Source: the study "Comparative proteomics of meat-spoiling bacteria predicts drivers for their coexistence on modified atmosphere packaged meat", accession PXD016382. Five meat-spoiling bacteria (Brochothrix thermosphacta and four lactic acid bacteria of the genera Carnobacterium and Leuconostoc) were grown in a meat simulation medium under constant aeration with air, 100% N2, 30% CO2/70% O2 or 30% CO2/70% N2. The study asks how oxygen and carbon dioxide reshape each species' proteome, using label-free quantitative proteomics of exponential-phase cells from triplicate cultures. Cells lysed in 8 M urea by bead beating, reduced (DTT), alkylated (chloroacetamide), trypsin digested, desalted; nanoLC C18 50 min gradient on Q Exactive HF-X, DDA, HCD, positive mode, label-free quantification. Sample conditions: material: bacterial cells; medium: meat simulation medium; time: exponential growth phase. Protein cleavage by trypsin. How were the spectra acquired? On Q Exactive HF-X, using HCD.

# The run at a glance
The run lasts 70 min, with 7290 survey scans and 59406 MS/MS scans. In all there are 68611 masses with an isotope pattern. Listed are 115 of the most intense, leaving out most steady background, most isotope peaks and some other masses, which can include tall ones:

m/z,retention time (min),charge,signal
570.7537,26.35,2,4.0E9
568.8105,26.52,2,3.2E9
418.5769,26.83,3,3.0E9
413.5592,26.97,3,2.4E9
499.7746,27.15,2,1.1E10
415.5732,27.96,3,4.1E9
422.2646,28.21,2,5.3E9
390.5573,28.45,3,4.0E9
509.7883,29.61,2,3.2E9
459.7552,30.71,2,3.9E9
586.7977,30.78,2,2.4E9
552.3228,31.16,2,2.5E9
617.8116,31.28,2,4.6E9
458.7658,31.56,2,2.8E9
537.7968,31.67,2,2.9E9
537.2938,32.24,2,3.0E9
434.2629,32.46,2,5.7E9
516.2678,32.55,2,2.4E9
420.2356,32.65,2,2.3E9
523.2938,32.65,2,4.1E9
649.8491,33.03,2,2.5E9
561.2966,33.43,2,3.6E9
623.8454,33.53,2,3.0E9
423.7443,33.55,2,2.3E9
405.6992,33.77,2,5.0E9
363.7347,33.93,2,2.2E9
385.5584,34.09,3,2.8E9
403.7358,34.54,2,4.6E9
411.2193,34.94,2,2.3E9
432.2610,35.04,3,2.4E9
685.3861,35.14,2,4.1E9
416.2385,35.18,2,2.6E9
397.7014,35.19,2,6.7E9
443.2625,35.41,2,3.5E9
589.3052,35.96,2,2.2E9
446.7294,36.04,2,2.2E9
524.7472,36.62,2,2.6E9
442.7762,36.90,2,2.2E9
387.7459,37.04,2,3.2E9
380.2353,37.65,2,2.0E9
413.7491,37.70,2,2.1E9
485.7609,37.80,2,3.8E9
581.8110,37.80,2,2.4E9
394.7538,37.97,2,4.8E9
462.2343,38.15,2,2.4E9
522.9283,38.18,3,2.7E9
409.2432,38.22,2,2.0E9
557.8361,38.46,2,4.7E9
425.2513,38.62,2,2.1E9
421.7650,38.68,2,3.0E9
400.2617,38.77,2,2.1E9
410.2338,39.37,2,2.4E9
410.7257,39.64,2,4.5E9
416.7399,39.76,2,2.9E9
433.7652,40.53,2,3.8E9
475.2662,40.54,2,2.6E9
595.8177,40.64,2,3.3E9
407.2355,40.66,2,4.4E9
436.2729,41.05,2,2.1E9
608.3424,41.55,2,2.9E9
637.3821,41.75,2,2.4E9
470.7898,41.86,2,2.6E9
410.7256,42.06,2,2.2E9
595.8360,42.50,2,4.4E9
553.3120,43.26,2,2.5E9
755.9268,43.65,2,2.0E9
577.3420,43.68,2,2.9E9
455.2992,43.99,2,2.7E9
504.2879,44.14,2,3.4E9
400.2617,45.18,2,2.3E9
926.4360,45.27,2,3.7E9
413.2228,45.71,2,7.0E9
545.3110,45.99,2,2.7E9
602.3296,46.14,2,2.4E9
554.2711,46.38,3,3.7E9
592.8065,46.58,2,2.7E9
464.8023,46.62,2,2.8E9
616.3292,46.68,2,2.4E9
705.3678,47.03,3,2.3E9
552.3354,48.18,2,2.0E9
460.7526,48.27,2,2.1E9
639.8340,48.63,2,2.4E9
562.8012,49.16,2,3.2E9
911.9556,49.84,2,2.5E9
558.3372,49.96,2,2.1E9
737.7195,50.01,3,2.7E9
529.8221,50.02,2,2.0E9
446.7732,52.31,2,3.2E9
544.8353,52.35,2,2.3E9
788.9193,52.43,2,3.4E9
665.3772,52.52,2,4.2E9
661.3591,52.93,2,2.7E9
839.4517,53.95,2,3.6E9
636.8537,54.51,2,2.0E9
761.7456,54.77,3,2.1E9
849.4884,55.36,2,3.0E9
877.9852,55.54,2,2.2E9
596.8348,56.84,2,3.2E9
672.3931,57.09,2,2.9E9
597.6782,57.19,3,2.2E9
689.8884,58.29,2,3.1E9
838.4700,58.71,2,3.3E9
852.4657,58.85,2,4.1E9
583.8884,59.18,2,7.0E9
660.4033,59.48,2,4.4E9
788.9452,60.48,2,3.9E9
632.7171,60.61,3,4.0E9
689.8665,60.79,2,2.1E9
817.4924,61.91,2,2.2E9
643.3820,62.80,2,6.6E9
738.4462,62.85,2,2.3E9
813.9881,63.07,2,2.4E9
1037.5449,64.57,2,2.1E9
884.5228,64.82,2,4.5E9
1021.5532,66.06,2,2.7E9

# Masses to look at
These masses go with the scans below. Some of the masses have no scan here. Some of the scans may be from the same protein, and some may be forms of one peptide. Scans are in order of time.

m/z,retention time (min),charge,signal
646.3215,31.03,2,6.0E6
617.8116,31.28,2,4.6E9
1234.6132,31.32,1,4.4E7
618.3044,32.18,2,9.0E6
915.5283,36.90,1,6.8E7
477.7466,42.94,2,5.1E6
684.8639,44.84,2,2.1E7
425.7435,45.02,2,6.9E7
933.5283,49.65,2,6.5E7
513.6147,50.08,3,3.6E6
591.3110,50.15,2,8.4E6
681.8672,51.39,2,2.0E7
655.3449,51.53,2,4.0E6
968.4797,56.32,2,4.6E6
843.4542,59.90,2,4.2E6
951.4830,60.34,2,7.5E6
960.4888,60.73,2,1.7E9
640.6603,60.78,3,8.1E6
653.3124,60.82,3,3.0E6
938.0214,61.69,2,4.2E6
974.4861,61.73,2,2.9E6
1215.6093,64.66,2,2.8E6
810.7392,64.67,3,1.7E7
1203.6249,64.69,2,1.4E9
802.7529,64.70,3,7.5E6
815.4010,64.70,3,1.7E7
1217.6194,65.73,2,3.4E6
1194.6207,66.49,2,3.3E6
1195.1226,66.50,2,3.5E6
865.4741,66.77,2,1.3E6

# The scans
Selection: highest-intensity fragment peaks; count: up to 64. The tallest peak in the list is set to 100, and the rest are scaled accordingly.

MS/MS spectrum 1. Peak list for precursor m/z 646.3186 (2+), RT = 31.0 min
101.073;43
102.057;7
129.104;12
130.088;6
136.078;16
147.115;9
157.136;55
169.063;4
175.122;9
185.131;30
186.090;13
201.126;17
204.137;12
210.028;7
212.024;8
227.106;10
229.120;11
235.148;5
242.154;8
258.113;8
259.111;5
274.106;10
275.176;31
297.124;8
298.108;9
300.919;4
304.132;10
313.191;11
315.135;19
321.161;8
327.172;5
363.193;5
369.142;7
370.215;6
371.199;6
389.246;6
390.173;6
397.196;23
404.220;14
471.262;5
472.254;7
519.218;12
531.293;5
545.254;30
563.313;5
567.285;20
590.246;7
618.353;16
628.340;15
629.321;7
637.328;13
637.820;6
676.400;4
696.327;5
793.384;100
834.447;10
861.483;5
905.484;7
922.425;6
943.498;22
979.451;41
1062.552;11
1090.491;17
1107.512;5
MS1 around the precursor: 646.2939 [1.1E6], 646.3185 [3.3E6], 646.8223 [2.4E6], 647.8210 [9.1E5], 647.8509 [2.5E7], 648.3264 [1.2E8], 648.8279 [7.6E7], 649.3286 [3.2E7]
Matches:
1. ALQGEPEYE[Carbamidomethyl]AK, 0.45
Interpreted peaks: 101.073: imm. Q; 102.057: imm. E; 129.104: y1-H2O; 130.088: y1-NH3; 136.078: imm. Y; 147.115: y1; 157.136: a2; 185.131: b2; 186.090: int QG; 201.126: y2-NH3; 227.106: int EP; 242.154: int LQ; 258.113: int E[Carbamidomethyl]A; 297.124: int QGE-H2O; 313.191: b3; 315.135: int QGE; 370.215: b4; 390.173: int PEY; 397.196: y6²⁺; 404.220: y3; 519.218: int EPEY; 545.254: y9-H2O²⁺; 567.285: y4; 696.327: y5; 793.384: y6; 922.425: y7; 979.451: y8; 1090.491: y9-NH3; 1107.512: y9

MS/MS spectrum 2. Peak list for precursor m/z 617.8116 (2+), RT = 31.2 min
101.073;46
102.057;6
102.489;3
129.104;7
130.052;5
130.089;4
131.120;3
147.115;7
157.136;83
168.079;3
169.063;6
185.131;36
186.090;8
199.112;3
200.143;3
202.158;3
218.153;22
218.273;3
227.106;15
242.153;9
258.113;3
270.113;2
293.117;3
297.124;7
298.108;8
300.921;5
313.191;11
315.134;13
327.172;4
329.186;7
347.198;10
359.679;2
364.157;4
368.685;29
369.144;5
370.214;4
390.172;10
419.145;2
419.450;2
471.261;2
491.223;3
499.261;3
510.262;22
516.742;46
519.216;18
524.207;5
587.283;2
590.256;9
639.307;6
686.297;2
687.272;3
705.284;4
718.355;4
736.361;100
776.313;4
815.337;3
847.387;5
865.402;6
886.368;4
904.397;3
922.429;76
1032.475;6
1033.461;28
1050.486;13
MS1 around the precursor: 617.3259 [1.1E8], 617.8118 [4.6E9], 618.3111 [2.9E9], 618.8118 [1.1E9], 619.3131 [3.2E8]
Matches:
1. ALQGEPEYEAK, 0.99
Interpreted peaks: 101.073: imm. Q; 102.057: imm. E; 129.104: y1-H2O; 130.089: y1-NH3; 147.115: y1; 157.136: a2; 185.131: b2; 186.090: int QG; 199.112: int EP-CO; 200.143: y2-H2O; 218.153: y2; 227.106: int EP; 242.153: int LQ; 293.117: int EY; 297.124: int QGE-H2O; 313.191: b3; 315.134: int QGE; 329.186: y3-H2O; 347.198: y3; 359.679: y6-H2O²⁺; 364.157: int YEA; 368.685: y6²⁺; 370.214: b4; 390.172: int PEY; 471.261: a5; 499.261: b5; 510.262: y4; 516.742: y9-H2O²⁺; 519.216: int EPEY; 590.256: int PEYEA; 639.307: y5; 718.355: y6-H2O; 736.361: y6; 865.402: y7; 922.429: y8; 1032.475: y9-H2O; 1033.461: y9-NH3; 1050.486: y9

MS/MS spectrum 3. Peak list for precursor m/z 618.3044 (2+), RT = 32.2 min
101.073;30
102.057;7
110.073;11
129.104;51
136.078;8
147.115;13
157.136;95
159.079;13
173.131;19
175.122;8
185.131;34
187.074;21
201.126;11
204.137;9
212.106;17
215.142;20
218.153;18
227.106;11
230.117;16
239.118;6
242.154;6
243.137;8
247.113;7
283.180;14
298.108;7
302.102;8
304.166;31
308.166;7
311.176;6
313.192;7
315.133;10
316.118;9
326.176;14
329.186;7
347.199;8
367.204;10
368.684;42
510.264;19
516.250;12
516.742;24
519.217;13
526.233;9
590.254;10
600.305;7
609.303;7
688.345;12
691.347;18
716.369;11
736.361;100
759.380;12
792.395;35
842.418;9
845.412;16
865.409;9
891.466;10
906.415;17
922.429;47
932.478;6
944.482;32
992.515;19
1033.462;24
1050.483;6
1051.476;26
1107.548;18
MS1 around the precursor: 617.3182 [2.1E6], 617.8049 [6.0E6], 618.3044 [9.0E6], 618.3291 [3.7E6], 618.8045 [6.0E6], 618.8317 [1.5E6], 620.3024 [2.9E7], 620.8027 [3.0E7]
Matches:
1. ALQGEPEYEAK selected as M+1, 0.50
2. ALQ[Deamidated]GEPEYEAK, 0.40
Deamidation and a 13C precursor both add about 1 Da.
Interpreted peaks, assuming the first: 101.073: imm. Q; 102.057: imm. E; 129.104: y1-H2O; 136.078: imm. Y; 147.115: y1; 157.136: a2; 159.079: int GE-CO; 185.131: b2; 187.074: int GE; 201.126: y2-NH3; 218.153: y2; 227.106: int EP; 242.154: int LQ; 313.192: b3; 315.133: int QGE; 329.186: y3-H2O; 347.199: y3; 368.684: y6²⁺; 510.264: y4; 516.742: y9-H2O²⁺; 519.217: int EPEY; 590.254: int PEYEA; 609.303: precursor-NH3²⁺; 736.361: y6; 865.409: y7; 922.429: y8; 1033.462: y9-NH3; 1050.483: y9

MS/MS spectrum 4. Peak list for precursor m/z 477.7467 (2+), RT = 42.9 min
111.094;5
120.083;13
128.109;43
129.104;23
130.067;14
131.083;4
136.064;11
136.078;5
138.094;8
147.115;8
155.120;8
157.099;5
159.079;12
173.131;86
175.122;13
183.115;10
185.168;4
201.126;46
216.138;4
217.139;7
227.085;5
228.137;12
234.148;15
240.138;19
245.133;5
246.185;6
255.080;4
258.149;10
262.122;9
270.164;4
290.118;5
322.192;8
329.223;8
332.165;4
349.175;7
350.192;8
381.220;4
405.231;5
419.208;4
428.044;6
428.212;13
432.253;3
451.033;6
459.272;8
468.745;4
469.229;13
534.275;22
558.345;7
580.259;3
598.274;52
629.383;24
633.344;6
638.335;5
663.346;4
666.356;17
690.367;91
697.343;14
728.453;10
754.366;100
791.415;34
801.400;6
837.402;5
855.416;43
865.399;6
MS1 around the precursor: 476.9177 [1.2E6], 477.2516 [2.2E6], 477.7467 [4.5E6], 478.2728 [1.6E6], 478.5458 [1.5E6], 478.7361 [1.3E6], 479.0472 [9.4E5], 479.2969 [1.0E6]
Matches:
1. VTGVEM[Oxidation]FR, 0.99
Interpreted peaks: 120.083: imm. F; 129.104: int GV-CO; 131.083: int TG-CO; 157.099: int GV; 159.079: int TG; 173.131: a2; 175.122: y1; 183.115: b2-H2O; 201.126: b2; 240.138: b3-H2O; 258.149: b3; 322.192: y2; 349.175: y5²⁺; 405.231: y3-CH4SO; 419.208: y7-H2O²⁺; 428.212: y7²⁺; 468.745: precursor-H2O²⁺; 469.229: y3; 534.275: y4-CH4SO; 580.259: y4-H2O; 598.274: y4; 633.344: y5-CH4SO; 690.367: y6-CH4SO; 697.343: y5; 754.366: y6; 791.415: y7-CH4SO; 837.402: y7-H2O; 855.416: y7

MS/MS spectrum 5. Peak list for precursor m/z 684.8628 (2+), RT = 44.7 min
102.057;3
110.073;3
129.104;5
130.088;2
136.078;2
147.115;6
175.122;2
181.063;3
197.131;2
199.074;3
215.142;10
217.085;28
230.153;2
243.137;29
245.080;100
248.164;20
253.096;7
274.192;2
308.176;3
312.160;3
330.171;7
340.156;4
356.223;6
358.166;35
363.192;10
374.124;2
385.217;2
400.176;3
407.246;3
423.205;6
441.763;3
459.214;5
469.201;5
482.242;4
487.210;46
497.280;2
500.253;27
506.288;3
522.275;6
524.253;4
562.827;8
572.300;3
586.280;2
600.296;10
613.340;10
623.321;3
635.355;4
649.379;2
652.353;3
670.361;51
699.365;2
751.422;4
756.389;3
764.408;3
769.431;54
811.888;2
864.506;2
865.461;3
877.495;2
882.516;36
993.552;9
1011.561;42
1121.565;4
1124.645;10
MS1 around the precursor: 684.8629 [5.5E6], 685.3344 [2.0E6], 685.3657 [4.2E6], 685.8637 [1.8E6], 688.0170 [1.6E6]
Matches:
1. DEIEIVGIHDTK, 0.99
Interpreted peaks: 102.057: imm. E; 110.073: imm. H; 129.104: y1-H2O; 130.088: y1-NH3; 147.115: y1; 215.142: int EI-CO; 217.085: a2; 230.153: y2-H2O; 243.137: int EI; 245.080: b2; 248.164: y2; 253.096: int HD; 308.176: int GIH; 330.171: a3; 340.156: b3-H2O; 356.223: int IEI; 358.166: b3; 363.192: y3; 385.217: y7²⁺; 407.246: int VGIH; 423.205: int GIHD; 441.763: y8²⁺; 459.214: a4; 469.201: b4-H2O; 482.242: y4-H2O; 487.210: b4; 497.280: y9-H2O²⁺; 500.253: y4; 506.288: y9²⁺; 562.827: y10²⁺; 572.300: a5; 600.296: b5; 613.340: y5; 652.353: y6-H2O; 670.361: y6; 699.365: b6; 751.422: y7-H2O; 756.389: b7; 769.431: y7; 864.506: y8-H2O; 882.516: y8; 993.552: y9-H2O; 1011.561: y9; 1121.565: b10; 1124.645: y10

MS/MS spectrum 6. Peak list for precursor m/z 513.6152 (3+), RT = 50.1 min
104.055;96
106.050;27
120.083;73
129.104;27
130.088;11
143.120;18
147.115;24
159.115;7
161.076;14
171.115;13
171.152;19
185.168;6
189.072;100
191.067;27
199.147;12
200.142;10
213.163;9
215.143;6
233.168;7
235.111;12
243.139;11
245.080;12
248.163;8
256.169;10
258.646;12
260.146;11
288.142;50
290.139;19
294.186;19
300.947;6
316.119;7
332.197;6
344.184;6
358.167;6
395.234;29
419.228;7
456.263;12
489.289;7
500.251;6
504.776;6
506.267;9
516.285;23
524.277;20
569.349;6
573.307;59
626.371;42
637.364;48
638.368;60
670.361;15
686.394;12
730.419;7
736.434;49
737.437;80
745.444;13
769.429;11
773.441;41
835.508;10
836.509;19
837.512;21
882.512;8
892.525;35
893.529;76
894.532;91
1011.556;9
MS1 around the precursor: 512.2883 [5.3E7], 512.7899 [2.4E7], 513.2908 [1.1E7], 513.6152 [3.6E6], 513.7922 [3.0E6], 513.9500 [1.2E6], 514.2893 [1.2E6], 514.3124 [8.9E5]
Compared with scan 5, the neutral mass is about 170.11 Da heavier. Recurring here: scan 5's y1, y2, y4, y6, y7, y8 and y9.
Matches:
1. VADEIEIVGIHDTK, 0.90
Interpreted peaks: 129.104: y1-H2O; 130.088: y1-NH3; 143.120: a2; 147.115: y1; 171.115: b2; 248.163: y2; 500.251: y4; 670.361: y6; 769.429: y7; 882.512: y8; 1011.556: y9
Likely co-fragmented peptide: MGVVLETFK/2 at m/z 512.29, with 189.072: b2; 288.142: b3; 294.186: y2; 395.234: y3; 524.277: y4; 637.364: y5; 736.434: y6; 835.508: y7; 892.525: y8

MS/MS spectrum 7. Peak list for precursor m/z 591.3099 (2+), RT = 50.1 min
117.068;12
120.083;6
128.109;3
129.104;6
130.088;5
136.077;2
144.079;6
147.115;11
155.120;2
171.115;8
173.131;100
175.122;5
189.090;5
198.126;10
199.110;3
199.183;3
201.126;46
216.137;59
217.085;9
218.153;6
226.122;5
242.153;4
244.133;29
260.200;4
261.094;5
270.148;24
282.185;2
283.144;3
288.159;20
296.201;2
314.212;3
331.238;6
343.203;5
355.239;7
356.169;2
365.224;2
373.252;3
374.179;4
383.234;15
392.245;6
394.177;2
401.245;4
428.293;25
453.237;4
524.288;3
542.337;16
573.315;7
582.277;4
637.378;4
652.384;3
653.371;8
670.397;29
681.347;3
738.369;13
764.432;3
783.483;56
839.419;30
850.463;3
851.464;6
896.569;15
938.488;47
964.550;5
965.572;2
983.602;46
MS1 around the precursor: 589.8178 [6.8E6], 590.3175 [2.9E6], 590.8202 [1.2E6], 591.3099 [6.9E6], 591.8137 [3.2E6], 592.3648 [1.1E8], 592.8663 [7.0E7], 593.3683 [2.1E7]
Matches:
1. [Carbamidomethyl]-SVVTGVEMFR, 0.65
Interpreted peaks: 117.068: a1; 120.083: imm. F; 175.122: y1; 216.137: a2; 226.122: b2-H2O; 244.133: b2; 343.203: b3; 453.237: y3; 582.277: y4; 681.347: y5; 738.369: y6; 839.419: y7; 938.488: y8

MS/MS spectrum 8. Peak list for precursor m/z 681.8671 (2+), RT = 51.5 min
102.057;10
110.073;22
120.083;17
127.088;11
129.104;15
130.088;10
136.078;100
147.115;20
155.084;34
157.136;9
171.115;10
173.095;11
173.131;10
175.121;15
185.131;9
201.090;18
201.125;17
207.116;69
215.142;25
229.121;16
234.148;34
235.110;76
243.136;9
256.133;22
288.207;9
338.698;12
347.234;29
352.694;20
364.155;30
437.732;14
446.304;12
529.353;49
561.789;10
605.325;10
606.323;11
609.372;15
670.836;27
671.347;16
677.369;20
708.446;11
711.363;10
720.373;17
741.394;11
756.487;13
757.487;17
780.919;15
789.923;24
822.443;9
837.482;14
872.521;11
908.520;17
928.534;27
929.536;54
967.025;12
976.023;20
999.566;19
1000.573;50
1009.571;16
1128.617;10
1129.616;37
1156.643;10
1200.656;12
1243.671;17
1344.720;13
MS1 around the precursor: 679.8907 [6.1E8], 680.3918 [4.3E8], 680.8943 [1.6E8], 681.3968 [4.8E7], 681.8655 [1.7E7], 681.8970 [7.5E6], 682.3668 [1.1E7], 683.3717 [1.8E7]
Matches:
1. YAEAGDNIGALLR, 0.99
Interpreted peaks: 102.057: imm. E; 136.078: imm. Y; 175.121: y1; 207.116: a2; 235.110: b2; 288.207: y2; 364.155: b3; 529.353: y5; 756.487: y7; 928.534: y9; 999.566: y10; 1128.617: y11

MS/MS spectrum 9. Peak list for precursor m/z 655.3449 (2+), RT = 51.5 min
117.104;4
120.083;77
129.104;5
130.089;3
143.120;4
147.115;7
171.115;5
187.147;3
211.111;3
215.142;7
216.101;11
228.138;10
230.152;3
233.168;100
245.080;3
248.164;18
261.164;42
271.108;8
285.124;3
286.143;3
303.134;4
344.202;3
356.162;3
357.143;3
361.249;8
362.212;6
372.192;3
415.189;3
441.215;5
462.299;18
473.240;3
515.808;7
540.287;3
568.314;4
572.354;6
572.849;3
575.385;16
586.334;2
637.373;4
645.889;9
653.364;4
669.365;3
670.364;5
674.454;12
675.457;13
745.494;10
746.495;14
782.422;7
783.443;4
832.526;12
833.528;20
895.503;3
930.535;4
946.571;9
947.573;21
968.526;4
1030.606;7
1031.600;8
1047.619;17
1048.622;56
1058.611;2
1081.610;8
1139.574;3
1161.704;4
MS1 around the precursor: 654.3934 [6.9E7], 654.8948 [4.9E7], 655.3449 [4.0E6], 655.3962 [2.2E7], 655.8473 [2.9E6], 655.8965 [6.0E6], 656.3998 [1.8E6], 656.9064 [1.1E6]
Compared with scan 6, the neutral mass is about 229.15 Da lighter. Shared peaks include that scan's b2. Moved by the same mass: that scan's y4 to 271.108 (y2 here), y6 to 441.215 (y4 here), y7 to 540.287 (y5 here), y8 to 653.364 (y6 here), y9 to 782.422 (y7 here).
Matches:
1. VADEIEIVGIHD, 0.90
Interpreted peaks: 143.120: a2; 171.115: b2; 271.108: y2; 286.143: b3; 415.189: b4; 441.215: y4; 540.287: y5; 653.364: y6; 782.422: y7; 895.503: y8; 1139.574: y10

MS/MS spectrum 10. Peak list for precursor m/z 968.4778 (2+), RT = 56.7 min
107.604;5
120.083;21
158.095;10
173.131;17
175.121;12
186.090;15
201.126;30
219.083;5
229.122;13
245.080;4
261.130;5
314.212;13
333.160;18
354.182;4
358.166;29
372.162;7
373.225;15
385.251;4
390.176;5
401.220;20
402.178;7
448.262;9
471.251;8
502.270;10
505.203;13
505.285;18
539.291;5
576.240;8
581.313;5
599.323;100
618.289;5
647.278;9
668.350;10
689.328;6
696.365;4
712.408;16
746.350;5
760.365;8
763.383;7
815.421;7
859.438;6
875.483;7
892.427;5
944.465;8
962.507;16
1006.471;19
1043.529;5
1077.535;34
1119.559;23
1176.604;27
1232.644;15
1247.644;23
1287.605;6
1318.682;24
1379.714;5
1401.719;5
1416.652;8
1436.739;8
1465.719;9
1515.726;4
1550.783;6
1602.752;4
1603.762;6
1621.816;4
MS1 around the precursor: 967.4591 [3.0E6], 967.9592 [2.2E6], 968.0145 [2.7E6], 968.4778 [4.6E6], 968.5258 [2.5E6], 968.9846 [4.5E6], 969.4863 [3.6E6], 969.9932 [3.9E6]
Matches:
1. IDELM[Oxidation]AAVDSYIPTPER, 0.90
Interpreted peaks: 158.095: y1-NH3; 175.121: y1; 201.126: a2; 219.083: int M[Oxidation]A; 229.122: b2; 245.080: int DE; 261.130: int LM[Oxidation]; 358.166: b3; 372.162: int ELM[Oxidation]-H2O; 390.176: int ELM[Oxidation]; 401.220: y3; 471.251: b4; 502.270: y4; 505.203: int DELM[Oxidation]; 581.313: y5-H2O; 599.323: y5; 618.289: b5; 689.328: b6; 696.365: b7-CH4SO; 712.408: y6; 760.365: b7; 859.438: b8; 962.507: y8; 1077.535: y9; 1176.604: y10; 1247.644: y11; 1318.682: y12; 1401.719: y13-CH4SO; 1465.719: y13
Likely co-fragmented peptide: TVIANGFIINEFNEPTR/2 at m/z 968.02, with 314.212: b3; 373.225: y3; 385.251: b4; 763.383: y6; 892.427: y7; 1006.471: y8; 1119.559: y9; 1232.644: y10; 1379.714: y11; 1436.739: y12; 1550.783: y13; 1621.816: y14

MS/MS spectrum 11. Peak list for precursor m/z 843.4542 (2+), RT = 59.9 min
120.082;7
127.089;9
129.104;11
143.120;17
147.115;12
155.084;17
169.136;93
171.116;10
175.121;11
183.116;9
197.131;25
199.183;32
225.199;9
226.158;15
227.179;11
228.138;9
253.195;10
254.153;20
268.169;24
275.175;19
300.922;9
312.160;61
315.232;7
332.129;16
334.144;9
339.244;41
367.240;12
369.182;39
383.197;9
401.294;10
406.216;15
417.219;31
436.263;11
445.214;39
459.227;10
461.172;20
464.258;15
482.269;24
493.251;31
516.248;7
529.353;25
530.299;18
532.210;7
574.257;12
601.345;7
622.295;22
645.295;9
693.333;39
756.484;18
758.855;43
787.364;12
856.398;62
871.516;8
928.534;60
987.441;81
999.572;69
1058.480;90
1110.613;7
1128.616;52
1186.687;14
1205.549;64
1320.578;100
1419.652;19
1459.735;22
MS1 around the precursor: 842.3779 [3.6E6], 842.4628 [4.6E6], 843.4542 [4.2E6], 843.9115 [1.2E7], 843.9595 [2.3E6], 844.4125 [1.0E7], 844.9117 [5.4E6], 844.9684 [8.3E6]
Relative to scan 8, the neutral mass is about 323.17 Da heavier. Shared peaks include that scan's y1, y5, y7, y9, y10 and y11.
Matches:
1. LLD[Dehydrated]YAEAGDNIGALLR, 0.85
Interpreted peaks: 175.121: y1; 199.183: a2; 227.179: b2; 401.294: y3; 436.263: y8²⁺; 529.353: y5; 756.484: y7; 871.516: y8; 928.534: y9; 999.572: y10; 1110.613: y11-H2O; 1128.616: y11; 1459.735: y14

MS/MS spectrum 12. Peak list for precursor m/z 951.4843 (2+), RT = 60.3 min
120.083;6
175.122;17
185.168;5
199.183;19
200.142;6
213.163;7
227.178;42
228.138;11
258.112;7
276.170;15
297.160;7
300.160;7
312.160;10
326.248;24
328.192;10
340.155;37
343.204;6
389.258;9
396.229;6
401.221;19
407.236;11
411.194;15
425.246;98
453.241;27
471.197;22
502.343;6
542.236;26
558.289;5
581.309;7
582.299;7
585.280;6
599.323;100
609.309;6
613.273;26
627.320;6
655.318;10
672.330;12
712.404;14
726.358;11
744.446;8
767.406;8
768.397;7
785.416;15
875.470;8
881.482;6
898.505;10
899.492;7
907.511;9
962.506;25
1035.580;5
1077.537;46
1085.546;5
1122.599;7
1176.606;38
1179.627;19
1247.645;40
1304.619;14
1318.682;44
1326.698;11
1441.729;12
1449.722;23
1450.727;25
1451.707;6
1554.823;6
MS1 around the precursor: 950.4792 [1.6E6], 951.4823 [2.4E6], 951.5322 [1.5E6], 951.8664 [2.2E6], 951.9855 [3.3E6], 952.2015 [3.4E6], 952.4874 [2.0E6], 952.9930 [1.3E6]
Relative to scan 10, the neutral mass is about 33.99 Da lighter. Shared peaks include that scan's y3, y5, y6, y8, y9, y10, y11 and y12.
Matches:
1. ID[Dehydrated]ELMAAVDSYIPTPER, 0.65
2. IDE[Dehydrated]LMAAVDSYIPTPER, 0.25
Same sequence; the site is what is uncertain.
Interpreted peaks, assuming the first: 175.122: y1; 312.160: a3; 340.155: b3; 401.221: y3; 425.246: a4; 453.241: b4; 471.197: int D[Dehydrated]ELM; 581.309: y5-H2O; 582.299: y5-NH3; 599.323: y5; 655.318: b6; 712.404: y6; 726.358: b7; 875.470: y7; 962.506: y8; 1077.537: y9; 1176.606: y10; 1247.645: y11; 1318.682: y12; 1449.722: y13; 1450.727: y13+i

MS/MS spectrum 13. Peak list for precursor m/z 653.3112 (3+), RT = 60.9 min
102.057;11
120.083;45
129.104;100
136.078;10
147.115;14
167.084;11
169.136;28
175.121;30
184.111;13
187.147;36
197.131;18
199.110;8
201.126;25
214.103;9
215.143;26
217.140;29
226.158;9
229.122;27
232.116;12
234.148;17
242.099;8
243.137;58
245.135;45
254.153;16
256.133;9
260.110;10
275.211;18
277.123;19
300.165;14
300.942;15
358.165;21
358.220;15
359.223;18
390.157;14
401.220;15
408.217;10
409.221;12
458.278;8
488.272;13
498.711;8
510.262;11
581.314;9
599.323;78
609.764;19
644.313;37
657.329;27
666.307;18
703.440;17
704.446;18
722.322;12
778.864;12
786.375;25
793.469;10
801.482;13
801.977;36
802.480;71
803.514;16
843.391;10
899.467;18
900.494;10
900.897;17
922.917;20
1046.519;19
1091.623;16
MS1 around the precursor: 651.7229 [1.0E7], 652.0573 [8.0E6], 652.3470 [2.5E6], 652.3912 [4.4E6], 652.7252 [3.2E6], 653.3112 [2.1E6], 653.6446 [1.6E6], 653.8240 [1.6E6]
Matches:
1. IDELMAAVDSYIPTPER and a calcium ion in place of two protons (+37.947 Da), position not fixed by the fragments, 0.40
Interpreted peaks: 102.057: imm. E; 136.078: imm. Y; 175.121: y1; 201.126: a2; 229.122: b2; 300.165: y5²⁺; 358.165: b3; 401.220: y3; 581.314: y5-H2O; 599.323: y5; 922.917: y16²⁺

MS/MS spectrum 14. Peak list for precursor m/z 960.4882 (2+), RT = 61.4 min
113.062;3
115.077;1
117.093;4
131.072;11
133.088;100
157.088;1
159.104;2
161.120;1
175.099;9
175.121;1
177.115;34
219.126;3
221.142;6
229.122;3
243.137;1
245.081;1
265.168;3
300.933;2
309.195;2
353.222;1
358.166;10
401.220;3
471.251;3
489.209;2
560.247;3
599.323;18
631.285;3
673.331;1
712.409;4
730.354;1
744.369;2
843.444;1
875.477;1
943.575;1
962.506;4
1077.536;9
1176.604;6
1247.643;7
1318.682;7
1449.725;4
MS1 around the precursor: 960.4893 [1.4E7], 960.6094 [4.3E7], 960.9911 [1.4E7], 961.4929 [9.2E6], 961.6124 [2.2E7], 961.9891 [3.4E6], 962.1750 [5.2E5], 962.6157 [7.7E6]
Compared with scan 10, this peptide measures about 15.98 Da lighter. Shared peaks include scan 10's y3, y5, y6, y8, y9, y10, y11 and y12. Shifted by that mass: that scan's b7 to 744.369, b8 to 843.444, y13 to 1449.725.
Matches:
1. IDELMAAVDSYIPTPER, 0.99
Interpreted peaks: 175.121: y1; 229.122: b2; 358.166: b3; 401.220: y3; 471.251: b4; 489.209: int DELM; 599.323: y5; 673.331: b6; 712.409: y6; 744.369: b7; 843.444: b8; 875.477: y7; 962.506: y8; 1077.536: y9; 1176.604: y10; 1247.643: y11; 1318.682: y12; 1449.725: y13

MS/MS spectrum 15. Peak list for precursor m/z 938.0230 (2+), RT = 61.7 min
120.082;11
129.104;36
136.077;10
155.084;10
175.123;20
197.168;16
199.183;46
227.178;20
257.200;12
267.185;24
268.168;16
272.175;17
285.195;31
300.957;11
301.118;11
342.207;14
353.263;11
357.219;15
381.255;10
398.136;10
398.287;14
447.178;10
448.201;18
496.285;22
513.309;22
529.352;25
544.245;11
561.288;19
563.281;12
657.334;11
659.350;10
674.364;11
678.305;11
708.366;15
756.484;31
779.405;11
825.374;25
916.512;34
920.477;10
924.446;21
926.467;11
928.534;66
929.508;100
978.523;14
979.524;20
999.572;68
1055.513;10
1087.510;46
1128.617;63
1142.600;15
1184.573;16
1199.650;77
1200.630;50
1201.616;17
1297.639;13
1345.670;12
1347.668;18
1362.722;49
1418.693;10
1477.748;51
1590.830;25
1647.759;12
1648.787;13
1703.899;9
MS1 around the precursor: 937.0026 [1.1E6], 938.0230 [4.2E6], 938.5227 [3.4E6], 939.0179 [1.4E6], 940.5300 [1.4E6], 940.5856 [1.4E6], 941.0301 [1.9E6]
Against scan 8, this peptide measures about 512.31 Da heavier. Shared peaks include scan 8's y1, y5, y7, y9, y10 and y11.
Matches:
1. [Carbamyl]-KLLDYAEAGDNIGALLR, 0.85
Interpreted peaks: 136.077: imm. Y; 175.123: y1; 199.183: int LL-CO; 227.178: int LL; 257.200: a2; 267.185: b2-H2O; 268.168: b2-NH3; 285.195: b2; 342.207: int LLD; 381.255: b3-NH3; 398.287: b3; 496.285: b4-NH3; 513.309: b4; 529.352: y5; 659.350: b5-NH3; 756.484: y7; 928.534: y9; 929.508: precursor-NH3²⁺; 999.572: y10; 1128.617: y11; 1199.650: y12; 1362.722: y13; 1477.748: y14; 1590.830: y15

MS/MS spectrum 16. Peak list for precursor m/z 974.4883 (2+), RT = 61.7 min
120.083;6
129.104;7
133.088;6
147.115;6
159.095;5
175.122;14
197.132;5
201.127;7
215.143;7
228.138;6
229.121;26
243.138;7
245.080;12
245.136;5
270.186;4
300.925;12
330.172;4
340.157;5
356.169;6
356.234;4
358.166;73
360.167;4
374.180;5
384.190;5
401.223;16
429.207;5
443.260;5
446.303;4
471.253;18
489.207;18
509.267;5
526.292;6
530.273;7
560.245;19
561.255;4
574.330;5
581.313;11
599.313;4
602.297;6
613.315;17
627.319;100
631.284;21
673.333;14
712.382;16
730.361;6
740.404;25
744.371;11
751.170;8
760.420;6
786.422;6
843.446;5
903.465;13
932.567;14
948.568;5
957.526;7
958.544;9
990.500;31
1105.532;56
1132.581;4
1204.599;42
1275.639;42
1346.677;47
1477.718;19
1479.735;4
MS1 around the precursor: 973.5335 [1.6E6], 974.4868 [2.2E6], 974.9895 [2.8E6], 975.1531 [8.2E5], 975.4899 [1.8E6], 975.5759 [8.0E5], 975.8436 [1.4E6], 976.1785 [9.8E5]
Against scan 14, this peptide measures about 28.00 Da heavier. Recurring here: that scan's b2, b3, b4, b6, b7, b8, y1 and y3. Moved by the same mass: scan 14's y5 to 627.319, y6 to 740.404, y7 to 903.465, y8 to 990.500, y9 to 1105.532.
Matches:
1. IDELMAAVDSYIPT[Formyl]PER, 0.90
Interpreted peaks: 175.122: y1; 201.127: a2; 215.143: int EL-CO; 229.121: b2; 243.138: int EL; 245.080: int DE; 245.136: int LM; 330.172: a3; 340.157: b3-H2O; 356.169: int ELM-H2O; 358.166: b3; 374.180: int ELM; 384.190: y3-NH3; 401.223: y3; 443.260: a4; 471.253: b4; 489.207: int DELM; 602.297: b5; 627.319: y5; 673.333: b6; 730.361: y13-H2O²⁺; 740.404: y6; 744.371: b7; 843.446: b8; 903.465: y7; 990.500: y8; 1105.532: y9; 1204.599: y10; 1275.639: y11; 1346.677: y12; 1477.718: y13

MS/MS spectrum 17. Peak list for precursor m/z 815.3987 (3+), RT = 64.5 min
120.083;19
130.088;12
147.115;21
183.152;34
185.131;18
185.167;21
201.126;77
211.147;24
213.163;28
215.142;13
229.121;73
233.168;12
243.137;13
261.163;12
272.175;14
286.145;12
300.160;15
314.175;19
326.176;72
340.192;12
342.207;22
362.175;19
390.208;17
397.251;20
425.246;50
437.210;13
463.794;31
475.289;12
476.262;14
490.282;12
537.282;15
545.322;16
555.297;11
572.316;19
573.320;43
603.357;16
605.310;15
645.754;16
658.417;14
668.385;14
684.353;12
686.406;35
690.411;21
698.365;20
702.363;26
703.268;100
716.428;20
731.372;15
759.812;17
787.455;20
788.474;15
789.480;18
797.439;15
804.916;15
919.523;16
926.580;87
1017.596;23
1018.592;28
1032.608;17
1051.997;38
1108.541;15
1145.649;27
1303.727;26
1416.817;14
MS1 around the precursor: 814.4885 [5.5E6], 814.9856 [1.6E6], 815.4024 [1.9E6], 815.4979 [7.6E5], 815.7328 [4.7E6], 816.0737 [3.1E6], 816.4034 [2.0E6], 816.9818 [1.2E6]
Matches:
1. DLLSEYDFPGDDIPIIQGSALK with a calcium ion in place of two protons (+37.947 Da); the site is not settled, 0.40
Interpreted peaks: 120.083: imm. F; 130.088: y1-NH3; 147.115: y1; 201.126: a2; 229.121: b2; 326.176: int DIP; 342.207: b3; 463.794: y9²⁺; 475.289: y5; 603.357: y6; 731.372: y14²⁺; 804.916: y15²⁺; 926.580: y9; 1051.997: y19²⁺; 1108.541: y20²⁺

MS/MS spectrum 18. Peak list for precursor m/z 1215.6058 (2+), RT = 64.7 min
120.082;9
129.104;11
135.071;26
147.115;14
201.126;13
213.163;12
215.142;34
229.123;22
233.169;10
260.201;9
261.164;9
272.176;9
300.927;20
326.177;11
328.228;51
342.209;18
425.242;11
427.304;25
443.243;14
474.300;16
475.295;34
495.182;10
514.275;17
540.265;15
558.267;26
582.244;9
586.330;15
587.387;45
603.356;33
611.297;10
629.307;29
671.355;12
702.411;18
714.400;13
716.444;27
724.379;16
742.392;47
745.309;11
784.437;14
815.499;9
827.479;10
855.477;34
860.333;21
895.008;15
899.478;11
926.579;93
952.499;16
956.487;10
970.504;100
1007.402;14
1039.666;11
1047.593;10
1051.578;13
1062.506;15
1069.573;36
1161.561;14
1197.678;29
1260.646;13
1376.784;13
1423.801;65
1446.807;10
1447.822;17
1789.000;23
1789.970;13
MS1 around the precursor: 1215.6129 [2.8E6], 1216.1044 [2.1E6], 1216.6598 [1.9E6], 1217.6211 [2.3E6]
Matches:
1. DLLSEYDFPGDDIPIIQGSALK + an aluminium ion in place of three protons (+23.958 Da) (site open), 0.90
Interpreted peaks: 120.082: imm. F; 129.104: y1-H2O; 147.115: y1; 260.201: y2; 326.177: int DIP; 475.295: y5; 495.182: int SEYD; 582.244: b5; 586.330: y6-NH3; 603.356: y6; 716.444: y7; 745.309: b6; 860.333: b7; 926.579: y9; 1007.402: b8; 1039.666: y10; 1423.801: y14

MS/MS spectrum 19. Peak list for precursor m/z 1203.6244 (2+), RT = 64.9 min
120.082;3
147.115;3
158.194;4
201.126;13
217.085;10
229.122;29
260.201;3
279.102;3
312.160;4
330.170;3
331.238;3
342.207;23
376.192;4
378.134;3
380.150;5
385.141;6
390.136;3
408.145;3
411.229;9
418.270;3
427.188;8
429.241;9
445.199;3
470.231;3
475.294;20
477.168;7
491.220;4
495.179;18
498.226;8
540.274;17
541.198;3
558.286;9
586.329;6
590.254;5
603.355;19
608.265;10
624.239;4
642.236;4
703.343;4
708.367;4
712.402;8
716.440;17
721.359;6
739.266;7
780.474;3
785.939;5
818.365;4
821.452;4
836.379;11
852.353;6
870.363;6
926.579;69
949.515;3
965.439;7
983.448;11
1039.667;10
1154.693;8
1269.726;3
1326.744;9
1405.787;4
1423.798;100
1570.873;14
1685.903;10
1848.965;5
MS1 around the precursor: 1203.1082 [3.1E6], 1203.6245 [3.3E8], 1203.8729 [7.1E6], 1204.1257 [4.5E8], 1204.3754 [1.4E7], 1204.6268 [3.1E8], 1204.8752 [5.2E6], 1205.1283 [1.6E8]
Relative to scan 18, the neutral mass is about 23.96 Da lighter. The peaks in common include that scan's y1, y2, y5, y6, y7, y9, y10 and y14. Shifted by that mass: scan 18's b5 to 558.286, b7 to 836.379, b8 to 983.448.
Matches:
1. DLLSEYDFPGDDIPIIQGSALK, 0.99
Interpreted peaks: 120.082: imm. F; 147.115: y1; 201.126: a2; 217.085: int SE; 229.122: b2; 260.201: y2; 279.102: int YD; 312.160: int LSE-H2O; 330.170: int LSE; 331.238: y3; 342.207: b3; 380.150: int SEY; 385.141: int PGDD; 390.136: int EYD-H2O; 408.145: int EYD; 411.229: b4-H2O; 418.270: y4; 429.241: b4; 475.294: y5; 495.179: int SEYD; 498.226: int PGDDI; 540.274: b5-H2O; 558.286: b5; 586.329: y6-NH3; 603.355: y6; 703.343: b6-H2O; 712.402: y14²⁺; 716.440: y7; 785.939: y15²⁺; 818.365: b7-H2O; 836.379: b7; 926.579: y9; 965.439: b8-H2O; 983.448: b8; 1039.667: y10; 1154.693: y11; 1269.726: y12; 1326.744: y13; 1405.787: y14-H2O; 1423.798: y14; 1570.873: y15; 1685.903: y16; 1848.965: y17

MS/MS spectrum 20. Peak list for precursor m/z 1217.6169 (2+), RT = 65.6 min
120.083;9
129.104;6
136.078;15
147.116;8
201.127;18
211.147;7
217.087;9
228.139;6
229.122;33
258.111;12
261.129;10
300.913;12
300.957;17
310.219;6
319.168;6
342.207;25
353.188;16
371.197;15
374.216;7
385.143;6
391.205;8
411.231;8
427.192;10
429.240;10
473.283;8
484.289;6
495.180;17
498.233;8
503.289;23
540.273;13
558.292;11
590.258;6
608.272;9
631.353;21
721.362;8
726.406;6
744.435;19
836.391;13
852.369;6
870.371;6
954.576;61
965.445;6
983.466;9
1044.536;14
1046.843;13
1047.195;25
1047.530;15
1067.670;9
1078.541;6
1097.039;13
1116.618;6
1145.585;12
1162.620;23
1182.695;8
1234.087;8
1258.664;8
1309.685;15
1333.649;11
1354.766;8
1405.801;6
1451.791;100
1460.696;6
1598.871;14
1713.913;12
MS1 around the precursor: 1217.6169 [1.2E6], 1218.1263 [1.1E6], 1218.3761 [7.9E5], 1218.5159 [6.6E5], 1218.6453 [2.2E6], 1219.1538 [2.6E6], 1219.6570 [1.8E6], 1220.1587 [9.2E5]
Compared with scan 19, this peptide measures about 27.99 Da heavier. Shared peaks include that scan's b2, b3, b4, b5, b7, b8 and y1. Moved by the same mass: scan 19's y5 to 503.289, y6 to 631.353, y7 to 744.435, y9 to 954.576, y10 to 1067.670.
Matches:
1. DLLSEYDFPGDDIPIIQGS[Formyl]ALK, 0.85
Interpreted peaks: 120.083: imm. F; 129.104: y1-H2O; 136.078: imm. Y; 147.116: y1; 201.127: a2; 211.147: int IP; 217.087: int SE; 229.122: b2; 342.207: b3; 385.143: int PGDD; 411.231: b4-H2O; 429.240: b4; 495.180: int SEYD; 503.289: y5; 540.273: b5-H2O; 558.292: b5; 631.353: y6; 721.362: b6; 726.406: y14²⁺; 744.435: y7; 836.391: b7; 954.576: y9; 965.445: b8-H2O; 983.466: b8; 1067.670: y10; 1182.695: y11; 1451.791: y14; 1598.871: y15; 1713.913: y16

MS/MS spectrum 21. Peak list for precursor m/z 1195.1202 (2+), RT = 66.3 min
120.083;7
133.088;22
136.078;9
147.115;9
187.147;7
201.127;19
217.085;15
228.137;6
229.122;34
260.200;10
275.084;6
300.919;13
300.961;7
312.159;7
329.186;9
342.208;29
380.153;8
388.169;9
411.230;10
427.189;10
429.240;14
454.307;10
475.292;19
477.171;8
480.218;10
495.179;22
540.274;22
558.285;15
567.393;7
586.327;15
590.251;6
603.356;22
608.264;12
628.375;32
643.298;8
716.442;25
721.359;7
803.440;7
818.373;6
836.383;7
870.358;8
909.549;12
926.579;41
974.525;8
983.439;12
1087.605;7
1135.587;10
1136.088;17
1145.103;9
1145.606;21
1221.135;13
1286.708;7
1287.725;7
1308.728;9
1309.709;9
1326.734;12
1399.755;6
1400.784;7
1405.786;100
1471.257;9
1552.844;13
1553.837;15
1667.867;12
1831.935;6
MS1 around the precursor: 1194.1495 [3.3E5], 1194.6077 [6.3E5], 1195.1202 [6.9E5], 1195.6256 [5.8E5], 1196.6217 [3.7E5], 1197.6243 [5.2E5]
Matches: none found

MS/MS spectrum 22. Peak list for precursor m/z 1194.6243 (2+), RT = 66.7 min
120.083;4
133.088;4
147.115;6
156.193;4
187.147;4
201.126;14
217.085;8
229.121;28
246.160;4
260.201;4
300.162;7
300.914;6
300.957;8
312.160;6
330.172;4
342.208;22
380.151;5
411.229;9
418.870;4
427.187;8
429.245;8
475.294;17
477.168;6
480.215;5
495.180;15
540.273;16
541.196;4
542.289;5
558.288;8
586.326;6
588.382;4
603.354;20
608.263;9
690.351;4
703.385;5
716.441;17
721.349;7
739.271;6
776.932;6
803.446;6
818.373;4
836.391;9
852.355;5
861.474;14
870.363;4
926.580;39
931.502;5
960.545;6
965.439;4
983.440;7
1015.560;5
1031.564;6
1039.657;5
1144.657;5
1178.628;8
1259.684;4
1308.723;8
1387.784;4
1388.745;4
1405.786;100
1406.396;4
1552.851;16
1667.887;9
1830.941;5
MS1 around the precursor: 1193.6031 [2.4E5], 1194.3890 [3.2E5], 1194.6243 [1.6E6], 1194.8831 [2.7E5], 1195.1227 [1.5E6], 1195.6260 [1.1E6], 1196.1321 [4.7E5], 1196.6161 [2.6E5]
Matches:
1. DLLSEYDFPGD[Dehydrated]DIPIIQGSALK, 0.45
2. DLLSEYDFPGDD[Dehydrated]IPIIQGSALK, 0.45
Same sequence; the site is what is uncertain.
Interpreted peaks, assuming the first: 120.083: imm. F; 147.115: y1; 201.126: a2; 217.085: int SE; 229.121: b2; 260.201: y2; 312.160: int LSE-H2O; 330.172: int LSE; 342.208: b3; 380.151: int SEY; 411.229: b4-H2O; 429.245: b4; 475.294: y5; 480.215: int PGD[Dehydrated]DI; 495.180: int SEYD; 540.273: b5-H2O; 558.288: b5; 586.326: y6-NH3; 603.354: y6; 716.441: y7; 721.349: b6; 776.932: y15²⁺; 818.373: b7-H2O; 926.580: y9; 965.439: b8-H2O; 983.440: b8; 1039.657: y10; 1308.723: y13; 1387.784: y14-H2O; 1388.745: y14-NH3; 1405.786: y14; 1552.851: y15; 1667.887: y16; 1830.941: y17

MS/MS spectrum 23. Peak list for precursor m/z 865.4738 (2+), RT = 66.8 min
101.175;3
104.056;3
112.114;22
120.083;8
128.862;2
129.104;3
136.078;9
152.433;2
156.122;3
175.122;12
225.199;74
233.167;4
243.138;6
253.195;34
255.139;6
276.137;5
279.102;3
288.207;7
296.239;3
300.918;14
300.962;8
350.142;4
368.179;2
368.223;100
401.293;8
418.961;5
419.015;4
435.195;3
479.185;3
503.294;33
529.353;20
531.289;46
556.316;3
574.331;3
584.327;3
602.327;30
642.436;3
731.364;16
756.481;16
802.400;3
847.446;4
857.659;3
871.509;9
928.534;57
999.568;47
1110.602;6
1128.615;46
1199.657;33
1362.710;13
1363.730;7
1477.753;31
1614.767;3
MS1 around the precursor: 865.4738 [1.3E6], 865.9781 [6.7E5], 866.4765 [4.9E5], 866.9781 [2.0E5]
Against scan 11, the neutral mass is about 44.04 Da heavier. Shared peaks include scan 11's y1, y3, y5, y7, y8, y9, y10 and y11.
Matches:
1. [Delta:H(2)C(2)]-LLDYAEAGDNIGALLR, 0.90
Interpreted peaks: 112.114: a1; 136.078: imm. Y; 175.122: y1; 225.199: a2; 253.195: b2; 279.102: int DY; 288.207: y2; 350.142: int DYA; 368.223: b3; 401.293: y3; 435.195: int YAEA; 479.185: int DYAE; 503.294: a4; 529.353: y5; 531.289: b4; 574.331: a5; 602.327: b5; 642.436: y6; 731.364: b6; 756.481: y7; 802.400: b7; 871.509: y8; 928.534: y9; 999.568: y10; 1110.602: y11-H2O; 1128.615: y11; 1199.657: y12; 1362.710: y13; 1477.753: y14

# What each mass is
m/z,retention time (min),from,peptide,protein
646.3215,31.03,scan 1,ALQGEPEYE[Carbamidomethyl]AK (only a guess),"tuf, if the peptide is right"
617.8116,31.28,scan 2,ALQGEPEYEAK,tuf
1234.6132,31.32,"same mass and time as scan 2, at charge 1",ALQGEPEYEAK,tuf
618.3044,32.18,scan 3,ALQGEPEYEAK selected as M+1 (uncertain),tuf
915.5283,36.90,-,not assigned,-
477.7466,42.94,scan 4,VTGVEM[Oxidation]FR,tuf
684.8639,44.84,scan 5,DEIEIVGIHDTK,tuf
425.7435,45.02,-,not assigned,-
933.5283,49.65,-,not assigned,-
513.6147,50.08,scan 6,VADEIEIVGIHDTK,tuf
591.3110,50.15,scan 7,[Carbamidomethyl]-SVVTGVEMFR (uncertain),"tuf, if the peptide is right"
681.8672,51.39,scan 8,YAEAGDNIGALLR,tuf
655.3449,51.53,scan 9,VADEIEIVGIHD,tuf
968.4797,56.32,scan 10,IDELM[Oxidation]AAVDSYIPTPER,tuf
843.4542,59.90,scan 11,LLD[Dehydrated]YAEAGDNIGALLR,tuf
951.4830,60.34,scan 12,ID[Dehydrated]ELMAAVDSYIPTPER (site uncertain),tuf
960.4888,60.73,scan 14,IDELMAAVDSYIPTPER,tuf
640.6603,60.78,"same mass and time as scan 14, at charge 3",IDELMAAVDSYIPTPER,tuf
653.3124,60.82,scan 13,"IDELMAAVDSYIPTPER plus a calcium ion in place of two protons (+37.947 Da), site not determined (only a guess)","tuf, if the peptide is right"
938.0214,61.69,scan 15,[Carbamyl]-KLLDYAEAGDNIGALLR,tuf
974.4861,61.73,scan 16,IDELMAAVDSYIPT[Formyl]PER,tuf
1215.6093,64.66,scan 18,"DLLSEYDFPGDDIPIIQGSALK plus an aluminium ion in place of three protons (+23.958 Da), site not determined",tuf
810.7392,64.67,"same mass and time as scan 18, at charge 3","DLLSEYDFPGDDIPIIQGSALK plus an aluminium ion in place of three protons (+23.958 Da), site not determined",tuf
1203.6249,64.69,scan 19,DLLSEYDFPGDDIPIIQGSALK,tuf
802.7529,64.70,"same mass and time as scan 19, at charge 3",DLLSEYDFPGDDIPIIQGSALK,tuf
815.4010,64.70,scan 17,"DLLSEYDFPGDDIPIIQGSALK and a calcium ion in place of two protons (+37.947 Da), position not fixed by the fragments (only a guess)","tuf, if the peptide is right"
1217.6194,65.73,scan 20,DLLSEYDFPGDDIPIIQGS[Formyl]ALK,tuf
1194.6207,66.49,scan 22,DLLSEYDFPGD[Dehydrated]DIPIIQGSALK (site uncertain),tuf
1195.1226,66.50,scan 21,not assigned,-
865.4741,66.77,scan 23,[Delta:H(2)C(2)]-LLDYAEAGDNIGALLR,tuf

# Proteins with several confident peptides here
- Scans 2, 3, 4, 5, 6, 8, 9, 10, 11, 12, 14, 15, 16, 18, 19, 20, 22 and 23: 10 peptides of Elongation factor Tu (tuf, A0A1D2KGU1). These scans cover residues 156-205, 239-252 and 256-280 of its 394 residues. Scans 1, 7, 13 and 17 may belong here too.